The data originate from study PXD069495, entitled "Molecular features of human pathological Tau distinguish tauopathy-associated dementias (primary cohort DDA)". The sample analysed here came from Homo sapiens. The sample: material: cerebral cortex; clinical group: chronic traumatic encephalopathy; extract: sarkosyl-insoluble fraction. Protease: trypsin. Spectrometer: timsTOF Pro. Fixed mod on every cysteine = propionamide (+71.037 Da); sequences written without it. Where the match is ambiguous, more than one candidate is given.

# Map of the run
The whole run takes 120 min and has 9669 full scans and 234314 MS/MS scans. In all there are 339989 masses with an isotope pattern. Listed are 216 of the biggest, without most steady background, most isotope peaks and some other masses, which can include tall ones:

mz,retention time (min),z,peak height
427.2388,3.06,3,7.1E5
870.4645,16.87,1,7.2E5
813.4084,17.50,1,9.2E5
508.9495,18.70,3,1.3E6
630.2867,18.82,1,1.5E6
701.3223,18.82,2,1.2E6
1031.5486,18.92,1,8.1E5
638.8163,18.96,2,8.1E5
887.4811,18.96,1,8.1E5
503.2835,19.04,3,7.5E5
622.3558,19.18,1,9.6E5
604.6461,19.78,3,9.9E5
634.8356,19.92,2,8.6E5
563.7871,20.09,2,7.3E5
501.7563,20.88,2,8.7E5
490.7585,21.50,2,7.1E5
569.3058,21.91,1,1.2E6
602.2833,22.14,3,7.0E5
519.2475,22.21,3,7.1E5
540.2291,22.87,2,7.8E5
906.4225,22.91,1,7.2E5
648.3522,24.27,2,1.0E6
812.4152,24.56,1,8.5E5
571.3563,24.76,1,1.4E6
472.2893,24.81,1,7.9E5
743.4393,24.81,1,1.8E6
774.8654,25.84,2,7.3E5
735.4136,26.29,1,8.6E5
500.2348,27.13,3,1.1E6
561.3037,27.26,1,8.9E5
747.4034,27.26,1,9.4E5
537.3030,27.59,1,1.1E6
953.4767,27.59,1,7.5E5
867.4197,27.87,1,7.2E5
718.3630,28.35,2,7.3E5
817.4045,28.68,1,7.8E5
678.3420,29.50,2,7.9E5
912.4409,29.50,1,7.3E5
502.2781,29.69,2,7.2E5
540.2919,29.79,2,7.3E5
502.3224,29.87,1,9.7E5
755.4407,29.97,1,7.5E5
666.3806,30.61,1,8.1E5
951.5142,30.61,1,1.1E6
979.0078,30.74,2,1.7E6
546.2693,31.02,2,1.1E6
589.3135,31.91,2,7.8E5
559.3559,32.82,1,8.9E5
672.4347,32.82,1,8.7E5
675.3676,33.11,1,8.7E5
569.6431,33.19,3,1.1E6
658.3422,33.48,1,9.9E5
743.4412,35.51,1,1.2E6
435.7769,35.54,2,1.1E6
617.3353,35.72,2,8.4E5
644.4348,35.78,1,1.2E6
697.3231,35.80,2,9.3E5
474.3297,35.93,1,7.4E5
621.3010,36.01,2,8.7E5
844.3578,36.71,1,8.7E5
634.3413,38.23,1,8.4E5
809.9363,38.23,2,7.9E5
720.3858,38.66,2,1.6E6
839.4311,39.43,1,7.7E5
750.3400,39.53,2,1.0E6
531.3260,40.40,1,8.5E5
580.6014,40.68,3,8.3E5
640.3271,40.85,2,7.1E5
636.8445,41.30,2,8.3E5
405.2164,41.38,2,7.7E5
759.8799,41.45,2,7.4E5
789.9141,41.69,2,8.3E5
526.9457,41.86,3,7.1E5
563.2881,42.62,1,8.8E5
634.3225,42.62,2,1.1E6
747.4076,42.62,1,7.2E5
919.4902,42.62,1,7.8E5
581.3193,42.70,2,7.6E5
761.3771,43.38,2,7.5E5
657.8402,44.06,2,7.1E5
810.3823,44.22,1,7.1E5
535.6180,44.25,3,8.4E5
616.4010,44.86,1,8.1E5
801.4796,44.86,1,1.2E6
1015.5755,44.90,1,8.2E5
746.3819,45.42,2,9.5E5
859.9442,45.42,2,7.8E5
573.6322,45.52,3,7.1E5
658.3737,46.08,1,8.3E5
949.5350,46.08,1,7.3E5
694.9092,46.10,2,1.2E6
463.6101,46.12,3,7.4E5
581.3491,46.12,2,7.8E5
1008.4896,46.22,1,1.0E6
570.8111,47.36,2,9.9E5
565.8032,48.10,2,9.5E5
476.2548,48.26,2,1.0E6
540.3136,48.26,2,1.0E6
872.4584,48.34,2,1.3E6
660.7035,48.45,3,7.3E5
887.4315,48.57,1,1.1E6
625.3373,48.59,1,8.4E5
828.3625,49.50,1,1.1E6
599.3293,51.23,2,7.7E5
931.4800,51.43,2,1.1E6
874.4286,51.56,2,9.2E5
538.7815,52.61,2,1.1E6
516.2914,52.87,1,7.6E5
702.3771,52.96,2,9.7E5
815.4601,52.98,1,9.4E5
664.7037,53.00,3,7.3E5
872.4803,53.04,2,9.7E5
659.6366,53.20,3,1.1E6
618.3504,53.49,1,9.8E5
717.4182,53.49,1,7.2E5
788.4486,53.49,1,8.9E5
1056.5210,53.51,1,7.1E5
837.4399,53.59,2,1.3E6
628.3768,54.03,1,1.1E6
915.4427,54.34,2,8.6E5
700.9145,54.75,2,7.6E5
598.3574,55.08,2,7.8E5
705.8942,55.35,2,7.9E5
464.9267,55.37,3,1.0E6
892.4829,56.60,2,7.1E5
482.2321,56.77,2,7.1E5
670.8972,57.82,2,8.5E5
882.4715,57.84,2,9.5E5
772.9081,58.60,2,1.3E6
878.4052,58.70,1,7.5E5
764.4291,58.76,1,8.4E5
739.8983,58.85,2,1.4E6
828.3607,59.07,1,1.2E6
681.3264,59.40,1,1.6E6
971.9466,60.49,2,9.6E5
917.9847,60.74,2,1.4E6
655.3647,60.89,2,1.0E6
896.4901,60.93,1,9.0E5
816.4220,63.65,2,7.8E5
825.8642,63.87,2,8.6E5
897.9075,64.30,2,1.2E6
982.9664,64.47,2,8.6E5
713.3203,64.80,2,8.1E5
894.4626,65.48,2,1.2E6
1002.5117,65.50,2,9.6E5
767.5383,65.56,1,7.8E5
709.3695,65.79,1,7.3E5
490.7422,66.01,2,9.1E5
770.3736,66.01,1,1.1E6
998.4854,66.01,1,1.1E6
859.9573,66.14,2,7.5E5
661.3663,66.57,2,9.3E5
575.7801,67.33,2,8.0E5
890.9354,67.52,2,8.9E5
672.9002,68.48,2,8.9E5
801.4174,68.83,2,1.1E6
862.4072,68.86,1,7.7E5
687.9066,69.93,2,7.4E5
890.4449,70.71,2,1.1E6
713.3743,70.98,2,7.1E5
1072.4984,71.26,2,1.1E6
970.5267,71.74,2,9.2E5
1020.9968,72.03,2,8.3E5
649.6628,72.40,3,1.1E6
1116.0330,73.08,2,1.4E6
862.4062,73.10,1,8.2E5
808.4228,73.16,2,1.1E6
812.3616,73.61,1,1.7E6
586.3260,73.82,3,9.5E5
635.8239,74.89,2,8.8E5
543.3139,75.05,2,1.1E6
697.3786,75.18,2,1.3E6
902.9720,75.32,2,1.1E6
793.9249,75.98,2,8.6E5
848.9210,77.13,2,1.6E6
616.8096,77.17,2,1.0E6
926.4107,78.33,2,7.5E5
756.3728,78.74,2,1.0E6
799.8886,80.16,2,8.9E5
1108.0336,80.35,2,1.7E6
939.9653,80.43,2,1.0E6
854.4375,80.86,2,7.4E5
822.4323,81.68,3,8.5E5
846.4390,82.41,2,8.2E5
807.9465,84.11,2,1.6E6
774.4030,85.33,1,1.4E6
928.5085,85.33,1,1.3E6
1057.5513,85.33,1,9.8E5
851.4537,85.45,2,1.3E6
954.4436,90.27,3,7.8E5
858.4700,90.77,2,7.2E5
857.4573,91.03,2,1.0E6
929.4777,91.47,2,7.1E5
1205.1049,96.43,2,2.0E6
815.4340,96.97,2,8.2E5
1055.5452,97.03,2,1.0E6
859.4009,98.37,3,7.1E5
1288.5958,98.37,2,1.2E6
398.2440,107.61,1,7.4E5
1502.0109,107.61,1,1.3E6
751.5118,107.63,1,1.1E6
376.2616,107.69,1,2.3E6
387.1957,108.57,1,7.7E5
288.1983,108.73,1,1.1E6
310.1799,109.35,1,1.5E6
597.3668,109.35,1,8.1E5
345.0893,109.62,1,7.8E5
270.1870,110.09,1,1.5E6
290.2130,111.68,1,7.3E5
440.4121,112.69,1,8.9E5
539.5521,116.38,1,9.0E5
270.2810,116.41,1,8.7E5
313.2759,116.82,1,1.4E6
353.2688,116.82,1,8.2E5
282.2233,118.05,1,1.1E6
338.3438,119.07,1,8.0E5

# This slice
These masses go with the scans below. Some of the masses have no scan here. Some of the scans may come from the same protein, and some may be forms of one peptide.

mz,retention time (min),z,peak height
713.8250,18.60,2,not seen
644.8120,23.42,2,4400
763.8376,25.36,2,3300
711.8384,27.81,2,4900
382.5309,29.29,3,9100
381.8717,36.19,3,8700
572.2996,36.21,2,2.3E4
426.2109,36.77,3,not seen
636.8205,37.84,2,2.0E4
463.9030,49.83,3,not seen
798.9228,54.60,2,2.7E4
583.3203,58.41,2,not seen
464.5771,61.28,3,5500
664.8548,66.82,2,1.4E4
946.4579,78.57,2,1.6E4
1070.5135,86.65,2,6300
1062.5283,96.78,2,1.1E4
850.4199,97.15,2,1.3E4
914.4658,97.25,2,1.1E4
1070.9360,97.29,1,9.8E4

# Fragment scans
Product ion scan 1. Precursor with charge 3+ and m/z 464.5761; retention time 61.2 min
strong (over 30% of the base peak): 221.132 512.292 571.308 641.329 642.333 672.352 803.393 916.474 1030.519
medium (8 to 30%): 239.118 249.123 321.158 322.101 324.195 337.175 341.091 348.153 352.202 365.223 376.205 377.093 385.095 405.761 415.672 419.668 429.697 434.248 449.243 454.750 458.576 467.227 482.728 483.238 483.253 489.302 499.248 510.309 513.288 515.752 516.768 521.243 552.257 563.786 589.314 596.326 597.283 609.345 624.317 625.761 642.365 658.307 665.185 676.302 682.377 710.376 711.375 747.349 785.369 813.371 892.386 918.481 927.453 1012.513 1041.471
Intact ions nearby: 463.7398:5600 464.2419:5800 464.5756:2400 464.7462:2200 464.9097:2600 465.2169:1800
Annotated peaks: 321.16 (y2 +CK), 434.25 (y3 +I), 571.31 (y4 +H), 672.35 (y5 +T), 803.39 (y6 +M), 916.47 (y7 +L), 1030.52 (y8 +N), 515.75 (y8(2+)), 249.12 (b2 +TF), 785.37 (y6-18), 1012.51 (y8-18), 563.79 (y9-17(2+)), 221.13 (a2), 458.58 (precursor-18(3+)), 483.24 (int. LMTH)
Peptide: TFINLMTHICK (confidence 99%)
Source protein: V-type proton ATPase subunit H (ATP6V1H, Q9UI12)

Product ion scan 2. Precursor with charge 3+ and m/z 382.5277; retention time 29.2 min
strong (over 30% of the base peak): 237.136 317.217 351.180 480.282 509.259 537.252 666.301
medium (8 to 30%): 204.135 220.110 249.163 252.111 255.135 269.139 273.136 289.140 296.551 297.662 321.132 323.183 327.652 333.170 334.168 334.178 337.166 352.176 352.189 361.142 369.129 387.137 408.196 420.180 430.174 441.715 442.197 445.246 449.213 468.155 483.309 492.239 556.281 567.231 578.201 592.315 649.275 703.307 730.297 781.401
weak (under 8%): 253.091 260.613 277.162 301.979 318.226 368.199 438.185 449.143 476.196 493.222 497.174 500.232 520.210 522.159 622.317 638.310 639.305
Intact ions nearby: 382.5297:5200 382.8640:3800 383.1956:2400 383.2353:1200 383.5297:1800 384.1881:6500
Annotated peaks: 204.14 (y2 +GK), 317.22 (y3 +L), 480.28 (y4 +Y), 237.14 (b2 +VH), 351.18 (b3 +N), 537.25 (b4 +W), 666.30 (b5 +E), 500.23 (b8(2+) +YLG), 333.17 (b3-18), 649.28 (b5-17), 323.18 (a3), 252.11 (int. HN), 334.18 (int. YLG), 430.17 (int. NWE), 567.23 (int. HNWE)
Peptide: VHNWEYLGK (confidence 99%)
Source protein: V-type proton ATPase subunit H (ATP6V1H, Q9UI12)

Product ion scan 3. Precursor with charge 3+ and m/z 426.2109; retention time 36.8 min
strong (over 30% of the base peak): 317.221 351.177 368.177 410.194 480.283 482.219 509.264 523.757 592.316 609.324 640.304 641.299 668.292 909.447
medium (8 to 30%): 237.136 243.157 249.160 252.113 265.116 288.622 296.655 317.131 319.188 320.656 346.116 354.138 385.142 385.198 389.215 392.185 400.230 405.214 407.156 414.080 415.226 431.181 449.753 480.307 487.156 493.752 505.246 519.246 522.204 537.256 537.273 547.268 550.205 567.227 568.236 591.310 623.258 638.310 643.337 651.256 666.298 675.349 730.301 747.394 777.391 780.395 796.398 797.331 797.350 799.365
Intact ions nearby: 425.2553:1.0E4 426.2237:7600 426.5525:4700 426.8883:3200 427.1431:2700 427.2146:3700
Against scan 2, the neutral mass is about 131.05 Da heavier. The peaks in common include scan 2's y3 and y4. Moved by the same mass: that scan's b2 to 368.18 (b3 here), b3 to 482.22 (b4 here), b4 to 668.29 (b5 here).
Annotated peaks: 317.22 (y3 +LGK), 480.28 (y4 +Y), 609.32 (y5 +E), 909.45 (y7 +NW), 523.76 (y8(2+) +H), 368.18 (b3 +MVH), 482.22 (b4 +N), 668.29 (b5 +W), 797.33 (b6 +E), 537.26 (b8(2+) +YL), 591.31 (y5-18), 296.66 (y5-17(2+)), 777.39 (y6-18), 640.30 (a5), 351.18 (int. VHN)
Peptide: MVHNWEYLGK (confidence 99%)
Source protein: V-type proton ATPase subunit H (ATP6V1H, Q9UI12)

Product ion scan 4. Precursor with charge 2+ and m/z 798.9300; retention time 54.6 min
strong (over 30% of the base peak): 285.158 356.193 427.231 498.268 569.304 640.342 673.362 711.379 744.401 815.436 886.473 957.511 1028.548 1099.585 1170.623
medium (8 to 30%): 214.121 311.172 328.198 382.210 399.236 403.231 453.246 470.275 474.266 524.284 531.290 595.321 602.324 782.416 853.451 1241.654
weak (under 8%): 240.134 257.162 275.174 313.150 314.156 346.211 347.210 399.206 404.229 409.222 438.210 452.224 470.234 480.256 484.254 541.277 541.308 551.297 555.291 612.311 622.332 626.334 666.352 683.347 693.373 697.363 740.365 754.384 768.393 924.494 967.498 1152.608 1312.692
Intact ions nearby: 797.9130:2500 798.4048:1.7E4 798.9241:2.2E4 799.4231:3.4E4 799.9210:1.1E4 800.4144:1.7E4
Annotated peaks: 275.17 (y3 +GAK), 346.21 (y4 +A), 403.23 (y5 +G), 474.27 (y6 +A), 531.29 (y7 +G), 602.32 (y8 +A), 673.36 (y9 +A), 744.40 (y10 +A), 815.44 (y11 +A), 886.47 (y12 +A), 957.51 (y13 +A), 1028.55 (y14 +A), 1099.59 (y15 +A), 1170.62 (y16 +A), 1241.65 (y17 +A), 1312.69 (y18 +A), 214.12 (b3 +AAA), 285.16 (b4 +A), 356.19 (b5 +A), 427.23 (b6 +A), 498.27 (b7 +A), 569.30 (b8 +A), 640.34 (b9 +A), 711.38 (b10 +A), 782.42 (b11 +A), 853.45 (b12 +A), 924.49 (b13 +A), 257.16 (y3-18), 328.20 (y4-18), 409.22 (b6-18), 480.26 (b7-18), 551.30 (b8-18), 622.33 (b9-18), 693.37 (b10-18), 399.24 (a6), 470.28 (a7), 541.31 (a8)
Peptide: AAAAAAAAAAAAAAAGAGAGAK (confidence 99%)
Source protein: Solute carrier family 12 member 2 (SLC12A2, P55011)

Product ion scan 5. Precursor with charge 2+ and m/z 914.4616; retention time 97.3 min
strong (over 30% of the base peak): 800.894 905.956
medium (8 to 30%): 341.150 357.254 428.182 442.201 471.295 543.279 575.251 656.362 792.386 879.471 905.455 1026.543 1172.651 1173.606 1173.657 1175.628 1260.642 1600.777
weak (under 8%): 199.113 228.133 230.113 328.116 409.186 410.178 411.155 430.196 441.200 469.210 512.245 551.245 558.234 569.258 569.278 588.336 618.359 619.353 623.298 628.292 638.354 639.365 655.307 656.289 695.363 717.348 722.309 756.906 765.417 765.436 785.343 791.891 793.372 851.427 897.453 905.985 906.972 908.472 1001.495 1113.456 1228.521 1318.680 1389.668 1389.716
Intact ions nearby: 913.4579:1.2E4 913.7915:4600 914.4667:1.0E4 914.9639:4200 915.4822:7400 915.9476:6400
Annotated peaks: 357.25 (y3 +PLK), 471.30 (y4 +N), 618.36 (y5 +F), 765.44 (y6 +F), 879.47 (y7 +N), 1026.54 (y8 +F), 1173.61 (y9 +F), 1260.64 (y10 +S), 1389.67 (y11 +E), 1600.78 (y13 +PN), 800.89 (y13(2+)), 228.13 (b2 +QV), 655.31 (b6), 791.89 (y13-18(2+)), 792.39 (y13-17(2+)), 551.25 (b5-17), 785.34 (b7-17), 905.46 (precursor-18(2+)), 905.96 (precursor-17(2+)), 409.19 (int. FFN)
Peptide: QVPNESFFNFFNPLK (confidence 99%)
Source protein: Nucleosome assembly protein 1-like 4 (NAP1L4, Q99733)

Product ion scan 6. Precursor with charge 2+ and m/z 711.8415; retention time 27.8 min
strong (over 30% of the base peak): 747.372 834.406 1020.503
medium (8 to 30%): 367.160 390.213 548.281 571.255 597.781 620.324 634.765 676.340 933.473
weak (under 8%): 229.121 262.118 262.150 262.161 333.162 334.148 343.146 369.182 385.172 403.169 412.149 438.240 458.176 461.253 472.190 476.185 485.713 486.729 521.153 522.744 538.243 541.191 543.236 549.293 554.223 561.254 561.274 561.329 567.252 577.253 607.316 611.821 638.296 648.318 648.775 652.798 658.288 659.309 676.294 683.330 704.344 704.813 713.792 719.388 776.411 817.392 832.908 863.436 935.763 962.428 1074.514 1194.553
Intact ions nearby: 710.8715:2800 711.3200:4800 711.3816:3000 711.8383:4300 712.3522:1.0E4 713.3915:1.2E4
Annotated peaks: 262.15 (y2 +SR), 390.21 (y3 +Q), 461.25 (y4 +A), 548.28 (y5 +S), 676.34 (y6 +Q), 747.37 (y7 +A), 834.41 (y8 +S), 933.47 (y9 +V), 1020.50 (y10 +S), 1194.55 (y11 +C), 597.78 (y11(2+)), 229.12 (b2 +DL), 403.17 (b3 +C), 676.29 (b6 +SVS), 962.43 (b9 +AQS), 659.31 (y6-17), 817.39 (y8-17), 472.19 (b4-18), 571.26 (b5-18), 658.29 (b6-18)
Peptide: DLCSVSAQSAQSR (confidence 99%)
Source protein: Tectonin beta-propeller repeat-containing protein 2 (TECPR2, O15040)

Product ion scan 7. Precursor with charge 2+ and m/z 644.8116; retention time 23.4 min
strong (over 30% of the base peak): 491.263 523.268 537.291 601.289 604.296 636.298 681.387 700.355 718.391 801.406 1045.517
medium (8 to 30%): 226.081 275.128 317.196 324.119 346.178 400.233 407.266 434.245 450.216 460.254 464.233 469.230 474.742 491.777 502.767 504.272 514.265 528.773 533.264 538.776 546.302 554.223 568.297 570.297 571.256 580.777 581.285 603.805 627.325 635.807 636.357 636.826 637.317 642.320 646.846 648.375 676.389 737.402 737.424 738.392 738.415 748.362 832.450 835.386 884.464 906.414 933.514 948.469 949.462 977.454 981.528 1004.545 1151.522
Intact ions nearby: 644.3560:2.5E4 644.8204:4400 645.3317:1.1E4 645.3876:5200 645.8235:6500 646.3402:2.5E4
Annotated peaks: 317.20 (y3 +AAR), 464.23 (y4 +M[Oxidation]), 601.29 (y5 +H), 700.36 (y6 +V), 801.41 (y7 +T), 948.47 (y8 +F), 474.74 (y8(2+)), 1045.52 (y9 +P), 523.27 (y9(2+)), 580.78 (y10(2+) +D), 400.23 (y4-64), 537.29 (y5-64), 636.36 (y6-64), 737.40 (y7-64), 981.53 (y9-64), 514.27 (y9-18(2+)), 226.08 (b2-18), 324.12 (b3-17), 571.26 (b5-18), 635.81 (precursor-18(2+)), 636.30 (precursor-17(2+)), 346.18 (int. PFT)
Peptide: QDPFTVHM[Oxidation]AAR (confidence 99%)
Source protein: V-type proton ATPase subunit H (ATP6V1H, Q9UI12)

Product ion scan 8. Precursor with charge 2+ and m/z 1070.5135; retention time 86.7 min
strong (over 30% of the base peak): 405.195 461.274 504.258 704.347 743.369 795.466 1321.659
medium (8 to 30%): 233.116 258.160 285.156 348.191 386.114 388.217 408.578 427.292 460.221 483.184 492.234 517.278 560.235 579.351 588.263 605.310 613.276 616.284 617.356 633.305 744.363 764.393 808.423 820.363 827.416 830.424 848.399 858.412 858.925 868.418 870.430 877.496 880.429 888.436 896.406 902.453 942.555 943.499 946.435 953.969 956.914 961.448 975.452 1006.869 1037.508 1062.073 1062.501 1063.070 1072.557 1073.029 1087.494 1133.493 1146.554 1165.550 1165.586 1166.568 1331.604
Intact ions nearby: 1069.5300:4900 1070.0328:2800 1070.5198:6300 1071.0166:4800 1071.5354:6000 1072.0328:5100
Annotated peaks: 348.19 (y3 +SNK), 461.27 (y4 +L), 617.36 (y6 +GV), 764.39 (y7 +M[Oxidation]), 877.50 (y8 +I), 1165.59 (y10 +NC), 1321.66 (y12 +GV), 868.42 (y16(2+)), 961.45 (y17(2+) +W), 405.20 (b3 +FAW), 504.26 (b4 +V), 633.31 (b5 +E), 704.35 (b6 +A), 975.45 (b9 +DGV), 605.31 (a5)
Peptide: FAWVEADGVNCIM[Oxidation]GVLSNK (confidence 99%)
Source protein: V-type proton ATPase subunit H (ATP6V1H, Q9UI12)

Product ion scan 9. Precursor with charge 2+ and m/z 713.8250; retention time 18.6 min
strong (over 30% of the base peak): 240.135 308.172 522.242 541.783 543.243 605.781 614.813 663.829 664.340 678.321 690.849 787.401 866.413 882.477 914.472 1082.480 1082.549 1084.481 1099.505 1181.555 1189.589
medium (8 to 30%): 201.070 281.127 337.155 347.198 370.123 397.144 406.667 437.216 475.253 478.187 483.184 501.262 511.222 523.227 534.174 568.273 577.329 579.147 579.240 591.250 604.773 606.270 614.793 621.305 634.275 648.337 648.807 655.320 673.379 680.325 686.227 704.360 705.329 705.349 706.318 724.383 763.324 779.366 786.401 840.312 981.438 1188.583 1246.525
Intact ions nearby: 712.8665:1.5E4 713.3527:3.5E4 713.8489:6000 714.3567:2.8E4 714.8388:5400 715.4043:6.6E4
Annotated peaks: 522.24 (y4), 621.31 (y5 +V), 678.32 (y6 +G), 779.37 (y7 +T), 866.41 (y8 +S), 981.44 (y9 +D), 1082.48 (y10 +T), 1181.56 (y11 +V)
Peptide: ACVTDSTGVSNCK (confidence 99%)
Source protein: Claudin-10 (CLDN10, P78369)

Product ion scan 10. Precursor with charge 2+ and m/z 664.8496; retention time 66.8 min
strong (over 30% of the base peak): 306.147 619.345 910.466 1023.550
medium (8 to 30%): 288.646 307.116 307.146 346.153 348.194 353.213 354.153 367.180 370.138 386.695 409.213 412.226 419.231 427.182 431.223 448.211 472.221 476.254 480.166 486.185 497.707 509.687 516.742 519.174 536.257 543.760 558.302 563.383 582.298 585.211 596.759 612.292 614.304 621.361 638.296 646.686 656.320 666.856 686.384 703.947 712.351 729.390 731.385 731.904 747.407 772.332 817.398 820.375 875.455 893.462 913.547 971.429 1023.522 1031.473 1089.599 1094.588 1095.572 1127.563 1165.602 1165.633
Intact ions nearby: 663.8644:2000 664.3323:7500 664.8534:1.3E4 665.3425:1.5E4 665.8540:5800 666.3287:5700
Annotated peaks: 409.21 (y3 +FDK), 619.35 (y5 +PL), 747.41 (y6 +Q), 910.47 (y7 +Y), 1023.55 (y8 +L), 1094.59 (y9 +A), 1165.63 (y10 +A), 306.15 (b3 +YAA), 419.23 (b4 +L), 582.30 (b5 +Y), 729.39 (y6-18), 893.46 (y7-17), 348.19 (int. ALY), 476.25 (int. ALYQ)
Peptide: YAALYQPLFDK (confidence 99%)
Source protein: Nucleosome assembly protein 1-like 4 (NAP1L4, Q99733)

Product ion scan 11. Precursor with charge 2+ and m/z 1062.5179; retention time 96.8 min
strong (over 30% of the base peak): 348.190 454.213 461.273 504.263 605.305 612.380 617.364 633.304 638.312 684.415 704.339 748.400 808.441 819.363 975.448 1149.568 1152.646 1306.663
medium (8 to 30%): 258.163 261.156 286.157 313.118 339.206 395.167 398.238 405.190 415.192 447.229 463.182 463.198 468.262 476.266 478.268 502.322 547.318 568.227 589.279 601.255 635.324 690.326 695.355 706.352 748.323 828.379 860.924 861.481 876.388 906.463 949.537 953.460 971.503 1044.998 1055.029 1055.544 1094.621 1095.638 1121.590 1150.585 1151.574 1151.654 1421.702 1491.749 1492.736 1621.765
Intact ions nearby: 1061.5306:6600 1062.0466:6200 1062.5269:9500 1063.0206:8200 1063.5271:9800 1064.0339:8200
Against scan 8, the neutral mass is about 15.99 Da lighter. The peaks in common include scan 8's b3, b4, b5, b6, b9, y3, y4 and y6. Shifted by that mass, divided by the ion's charge: scan 8's y7 to 748.40, y17(2+) to 953.46.
Annotated peaks: 261.16 (y2 +NK), 348.19 (y3 +S), 461.27 (y4 +L), 617.36 (y6 +GV), 748.40 (y7 +M), 861.48 (y8 +I), 1149.57 (y10 +NC), 1491.75 (y14), 953.46 (y17(2+) +WVE), 405.19 (b3 +FAW), 504.26 (b4 +V), 633.30 (b5 +E), 704.34 (b6 +A), 819.36 (b7 +D), 876.39 (b8 +G), 975.45 (b9 +V), 476.27 (a4), 605.31 (a5), 286.16 (int. WV)
Peptide: FAWVEADGVNCIMGVLSNK (confidence 99%)
Source protein: V-type proton ATPase subunit H (ATP6V1H, Q9UI12)

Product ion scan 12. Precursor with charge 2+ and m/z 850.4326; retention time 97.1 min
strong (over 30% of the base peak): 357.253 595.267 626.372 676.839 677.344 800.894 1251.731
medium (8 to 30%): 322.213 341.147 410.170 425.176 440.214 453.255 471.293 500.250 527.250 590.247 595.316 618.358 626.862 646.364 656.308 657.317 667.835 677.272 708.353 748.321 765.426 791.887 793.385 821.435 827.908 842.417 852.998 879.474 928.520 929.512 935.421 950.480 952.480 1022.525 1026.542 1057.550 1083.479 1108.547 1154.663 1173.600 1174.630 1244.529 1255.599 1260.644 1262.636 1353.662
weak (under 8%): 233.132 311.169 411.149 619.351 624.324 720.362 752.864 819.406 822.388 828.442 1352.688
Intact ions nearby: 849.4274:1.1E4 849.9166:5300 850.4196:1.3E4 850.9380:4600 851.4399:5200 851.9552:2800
Compared with scan 5, this peptide measures about 128.06 Da lighter. Shared peaks include that scan's y4, y5, y6, y7, y8, y9, y10 and y13(2+). Shifted by that mass: that scan's b6 to 527.25 (b5 here).
Annotated peaks: 357.25 (y3 +PLK), 471.29 (y4 +N), 618.36 (y5 +F), 765.43 (y6 +F), 879.47 (y7 +N), 1026.54 (y8 +F), 1173.60 (y9 +F), 1260.64 (y10 +S), 800.89 (y13(2+) +PNE), 311.17 (b3 +VPN), 440.21 (b4 +E), 527.25 (b5 +S), 935.42 (b8 +FFN), 791.89 (y13-18(2+)), 656.31 (b6-18), 341.15 (int. PNE)
Peptide: VPNESFFNFFNPLK (confidence 99%)
Source protein: Nucleosome assembly protein 1-like 4 (NAP1L4, Q99733)

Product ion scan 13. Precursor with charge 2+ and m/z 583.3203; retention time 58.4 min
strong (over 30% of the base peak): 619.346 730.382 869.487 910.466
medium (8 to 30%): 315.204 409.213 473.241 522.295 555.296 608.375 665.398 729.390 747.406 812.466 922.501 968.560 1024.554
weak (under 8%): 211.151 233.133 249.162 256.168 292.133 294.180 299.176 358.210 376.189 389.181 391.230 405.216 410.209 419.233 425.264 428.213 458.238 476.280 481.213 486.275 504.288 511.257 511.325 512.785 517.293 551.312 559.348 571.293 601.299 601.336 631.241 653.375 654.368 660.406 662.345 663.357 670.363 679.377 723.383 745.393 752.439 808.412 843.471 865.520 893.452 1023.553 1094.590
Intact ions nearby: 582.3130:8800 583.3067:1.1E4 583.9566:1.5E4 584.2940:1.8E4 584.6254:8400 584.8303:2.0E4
Compared with scan 10, the neutral mass is about 163.06 Da lighter. The peaks in common include that scan's y3, y5, y6, y7, y8 and y9. Shifted by that mass: scan 10's b4 to 256.17 (b3 here), b5 to 419.23 (b4 here).
Annotated peaks: 409.21 (y3 +FDK), 522.30 (y4 +L), 619.35 (y5 +P), 747.41 (y6 +Q), 910.47 (y7 +Y), 1023.55 (y8 +L), 1094.59 (y9 +A), 256.17 (b3 +AAL), 419.23 (b4 +Y), 504.29 (y4-18), 601.34 (y5-18), 729.39 (y6-18), 730.38 (y6-17), 893.45 (y7-17), 292.13 (int. YQ), 376.19 (int. LFD), 389.18 (int. YQP), 405.22 (int. LYQ), 473.24 (int. PLFD), 486.28 (int. QPLF), 1024.55 (y8+i)
Peptide: AALYQPLFDK (confidence 99%)
Source protein: Nucleosome assembly protein 1-like 4 (NAP1L4, Q99733)

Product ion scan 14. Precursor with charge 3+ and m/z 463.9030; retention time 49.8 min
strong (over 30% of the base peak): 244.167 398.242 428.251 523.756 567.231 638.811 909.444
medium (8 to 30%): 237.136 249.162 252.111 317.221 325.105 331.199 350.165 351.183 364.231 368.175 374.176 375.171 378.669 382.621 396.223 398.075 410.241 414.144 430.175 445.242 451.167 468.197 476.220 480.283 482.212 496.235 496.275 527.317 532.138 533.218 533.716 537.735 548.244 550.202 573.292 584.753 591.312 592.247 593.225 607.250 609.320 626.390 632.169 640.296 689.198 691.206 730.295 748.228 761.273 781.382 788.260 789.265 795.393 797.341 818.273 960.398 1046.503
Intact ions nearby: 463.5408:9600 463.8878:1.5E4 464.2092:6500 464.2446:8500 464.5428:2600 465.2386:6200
Compared with scan 3, the neutral mass is about 113.08 Da heavier. Recurring here: scan 3's y3, y4, y5, y7 and y8(2+). Moved by the same mass: scan 3's b5 to 781.38 (b6 here).
Annotated peaks: 317.22 (y3 +LGK), 480.28 (y4 +Y), 609.32 (y5 +E), 795.39 (y6 +W), 909.44 (y7 +N), 1046.50 (y8 +H), 523.76 (y8(2+)), 573.29 (y9(2+) +V), 638.81 (y10(2+) +M), 781.38 (b6), 591.31 (y5-18), 368.18 (int. MVH), 430.18 (int. NWE), 567.23 (int. HNWE)
Peptide: LMVHNWEYLGK (confidence 99%)
Source protein: V-type proton ATPase subunit H (ATP6V1H, Q9UI12)

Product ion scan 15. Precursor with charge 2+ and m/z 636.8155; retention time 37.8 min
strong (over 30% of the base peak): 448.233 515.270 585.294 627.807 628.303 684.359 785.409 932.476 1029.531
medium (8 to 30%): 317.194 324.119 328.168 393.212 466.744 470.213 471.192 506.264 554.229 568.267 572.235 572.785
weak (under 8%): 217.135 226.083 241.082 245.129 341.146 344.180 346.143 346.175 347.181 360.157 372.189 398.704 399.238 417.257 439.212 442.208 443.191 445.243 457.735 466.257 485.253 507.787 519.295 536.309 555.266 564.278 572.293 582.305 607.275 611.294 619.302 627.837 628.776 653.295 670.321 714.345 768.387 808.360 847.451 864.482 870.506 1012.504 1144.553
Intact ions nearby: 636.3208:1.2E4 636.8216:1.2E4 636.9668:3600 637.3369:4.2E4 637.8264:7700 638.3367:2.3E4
Compared with scan 7, this peptide measures about 15.99 Da lighter. Shared peaks include that scan's y3. Moved by the same mass: that scan's y4 to 448.23, y5 to 585.29, y6 to 684.36, y7 to 785.41, y8 to 932.48.
Annotated peaks: 317.19 (y3 +AAR), 448.23 (y4 +M), 585.29 (y5 +H), 684.36 (y6 +V), 785.41 (y7 +T), 393.21 (y7(2+)), 932.48 (y8 +F), 466.74 (y8(2+)), 1029.53 (y9 +P), 515.27 (y9(2+)), 1144.55 (y10 +D), 572.79 (y10(2+)), 341.15 (b3 +QDP), 568.27 (y5-17), 768.39 (y7-17), 457.74 (y8-18(2+)), 1012.50 (y9-17), 506.26 (y9-18(2+)), 226.08 (b2-18), 324.12 (b3-17), 471.19 (b4-17), 572.24 (b5-17), 670.32 (b6-18), 808.36 (b7-17), 627.81 (precursor-18(2+)), 628.30 (precursor-17(2+)), 217.14 (int. PF-28), 245.13 (int. PF), 328.17 (int. PFT-18), 346.18 (int. PFT), 360.16 (int. DPF), 439.21 (int. VHMA), 445.24 (int. PFTV), 485.25 (int. FTVH), 582.31 (int. PFTVH)
Peptide: QDPFTVHMAAR (confidence 99%)
Source protein: V-type proton ATPase subunit H (ATP6V1H, Q9UI12)

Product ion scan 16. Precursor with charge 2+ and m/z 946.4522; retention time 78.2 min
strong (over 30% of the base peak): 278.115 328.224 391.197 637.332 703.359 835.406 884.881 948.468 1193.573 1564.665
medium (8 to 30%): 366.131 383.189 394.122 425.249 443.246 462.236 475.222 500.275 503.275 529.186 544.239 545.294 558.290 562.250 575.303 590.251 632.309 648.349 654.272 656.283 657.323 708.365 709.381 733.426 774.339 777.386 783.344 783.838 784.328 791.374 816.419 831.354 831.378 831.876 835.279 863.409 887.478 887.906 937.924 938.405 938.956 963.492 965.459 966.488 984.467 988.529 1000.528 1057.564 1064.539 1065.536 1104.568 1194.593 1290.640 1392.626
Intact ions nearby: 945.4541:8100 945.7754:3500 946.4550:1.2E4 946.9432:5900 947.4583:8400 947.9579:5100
Annotated peaks: 328.22 (y3 +PIV), 443.25 (y4 +D), 500.28 (y5 +G), 278.12 (b2 +YN), 391.20 (b3 +L), 462.24 (b4 +A), 1392.63 (b11), 1564.67 (b13 +GD), 831.38 (b14(2+) +P), 887.91 (b15(2+) +I), 558.29 (b5-17), 774.34 (b13-17(2+)), 937.92 (precursor-17(2+))
Peptide: YNLAIEEHCTFGDPIV (confidence 99%)
Source protein: Cathepsin Z (CTSZ, Q9UBR2)

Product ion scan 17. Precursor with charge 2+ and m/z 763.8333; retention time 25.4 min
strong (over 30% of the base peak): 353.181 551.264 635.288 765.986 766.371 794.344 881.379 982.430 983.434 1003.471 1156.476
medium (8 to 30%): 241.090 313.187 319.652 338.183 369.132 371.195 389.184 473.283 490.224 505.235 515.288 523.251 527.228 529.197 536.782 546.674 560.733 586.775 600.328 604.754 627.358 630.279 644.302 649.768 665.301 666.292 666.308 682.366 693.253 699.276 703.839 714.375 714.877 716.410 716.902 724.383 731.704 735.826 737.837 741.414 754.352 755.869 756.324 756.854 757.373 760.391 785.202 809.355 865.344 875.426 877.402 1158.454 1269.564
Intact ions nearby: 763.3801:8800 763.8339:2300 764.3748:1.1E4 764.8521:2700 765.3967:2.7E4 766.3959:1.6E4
Annotated peaks: 551.26 (y5), 665.30 (y6 +N), 794.34 (y7 +E), 881.38 (y8 +S), 982.43 (y9 +T), 1156.48 (y10 +C), 1269.56 (y11 +L), 635.29 (y11(2+)), 371.20 (b3 +EQL), 353.18 (b3-18), 527.23 (b4-18), 389.18 (int. LCT), 983.43 (y9+i)
Peptide: EQLCTSENSMTGR (confidence 99%)
Source protein: Aryl hydrocarbon receptor nuclear translocator 2 (ARNT2, Q9HBZ2)

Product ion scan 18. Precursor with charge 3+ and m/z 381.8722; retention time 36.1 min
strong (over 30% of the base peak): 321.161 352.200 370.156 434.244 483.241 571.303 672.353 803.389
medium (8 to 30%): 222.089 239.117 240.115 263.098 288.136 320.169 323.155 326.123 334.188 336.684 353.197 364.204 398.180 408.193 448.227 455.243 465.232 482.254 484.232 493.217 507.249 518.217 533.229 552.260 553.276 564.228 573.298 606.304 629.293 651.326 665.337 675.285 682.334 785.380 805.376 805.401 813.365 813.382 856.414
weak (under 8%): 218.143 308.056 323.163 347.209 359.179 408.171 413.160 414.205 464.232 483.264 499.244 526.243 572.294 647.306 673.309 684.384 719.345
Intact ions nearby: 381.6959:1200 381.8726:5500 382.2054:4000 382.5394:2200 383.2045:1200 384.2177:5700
Against scan 1, the neutral mass is about 248.11 Da lighter. The peaks in common include that scan's y2, y3, y4, y5 and y6.
Annotated peaks: 321.16 (y2 +CK), 434.24 (y3 +I), 571.30 (y4 +H), 672.35 (y5 +T), 336.68 (y5(2+)), 803.39 (y6 +M), 573.30 (b5), 499.24 (b8(2+) +HIC), 785.38 (y6-18), 507.25 (y8-17(2+)), 334.19 (int. THI-18), 352.20 (int. THI), 370.16 (int. MTH), 483.24 (int. LMTH), 526.24 (int. THIC)
Peptide: INLMTHICK (confidence 99%)
Source protein: V-type proton ATPase subunit H (ATP6V1H, Q9UI12)

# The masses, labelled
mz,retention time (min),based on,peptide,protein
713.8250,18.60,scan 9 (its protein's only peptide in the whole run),ACVTDSTGVSNCK,CLDN10 (rests on one peptide)
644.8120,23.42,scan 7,QDPFTVHM[Oxidation]AAR,ATP6V1H
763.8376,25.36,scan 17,EQLCTSENSMTGR,ARNT2
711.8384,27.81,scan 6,DLCSVSAQSAQSR,TECPR2
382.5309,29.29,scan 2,VHNWEYLGK,ATP6V1H
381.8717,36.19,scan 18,INLMTHICK,ATP6V1H
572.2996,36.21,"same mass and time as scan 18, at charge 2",INLMTHICK,ATP6V1H
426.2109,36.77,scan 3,MVHNWEYLGK,ATP6V1H
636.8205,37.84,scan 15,QDPFTVHMAAR,ATP6V1H
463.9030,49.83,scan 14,LMVHNWEYLGK,ATP6V1H
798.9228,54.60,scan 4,AAAAAAAAAAAAAAAGAGAGAK,SLC12A2
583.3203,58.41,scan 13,AALYQPLFDK,NAP1L4
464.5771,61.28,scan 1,TFINLMTHICK,ATP6V1H
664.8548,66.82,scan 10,YAALYQPLFDK,NAP1L4
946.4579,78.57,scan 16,YNLAIEEHCTFGDPIV,CTSZ
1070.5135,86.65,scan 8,FAWVEADGVNCIM[Oxidation]GVLSNK,ATP6V1H
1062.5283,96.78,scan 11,FAWVEADGVNCIMGVLSNK,ATP6V1H
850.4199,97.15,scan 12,VPNESFFNFFNPLK,NAP1L4
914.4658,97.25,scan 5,QVPNESFFNFFNPLK,NAP1L4
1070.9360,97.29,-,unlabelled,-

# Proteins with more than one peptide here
- Scans 1, 2, 3, 7, 8, 11, 14, 15 and 18: 7 peptides of V-type proton ATPase subunit H (ATP6V1H, Q9UI12). These scans cover residues 76-86, 133-143, 216-234 and 459-469 of its 483 residues.
- Scans 5, 10, 12 and 13: 4 peptides of Nucleosome assembly protein 1-like 4 (NAP1L4, Q99733). These scans cover residues 95-105 and 283-297 of its 375 residues.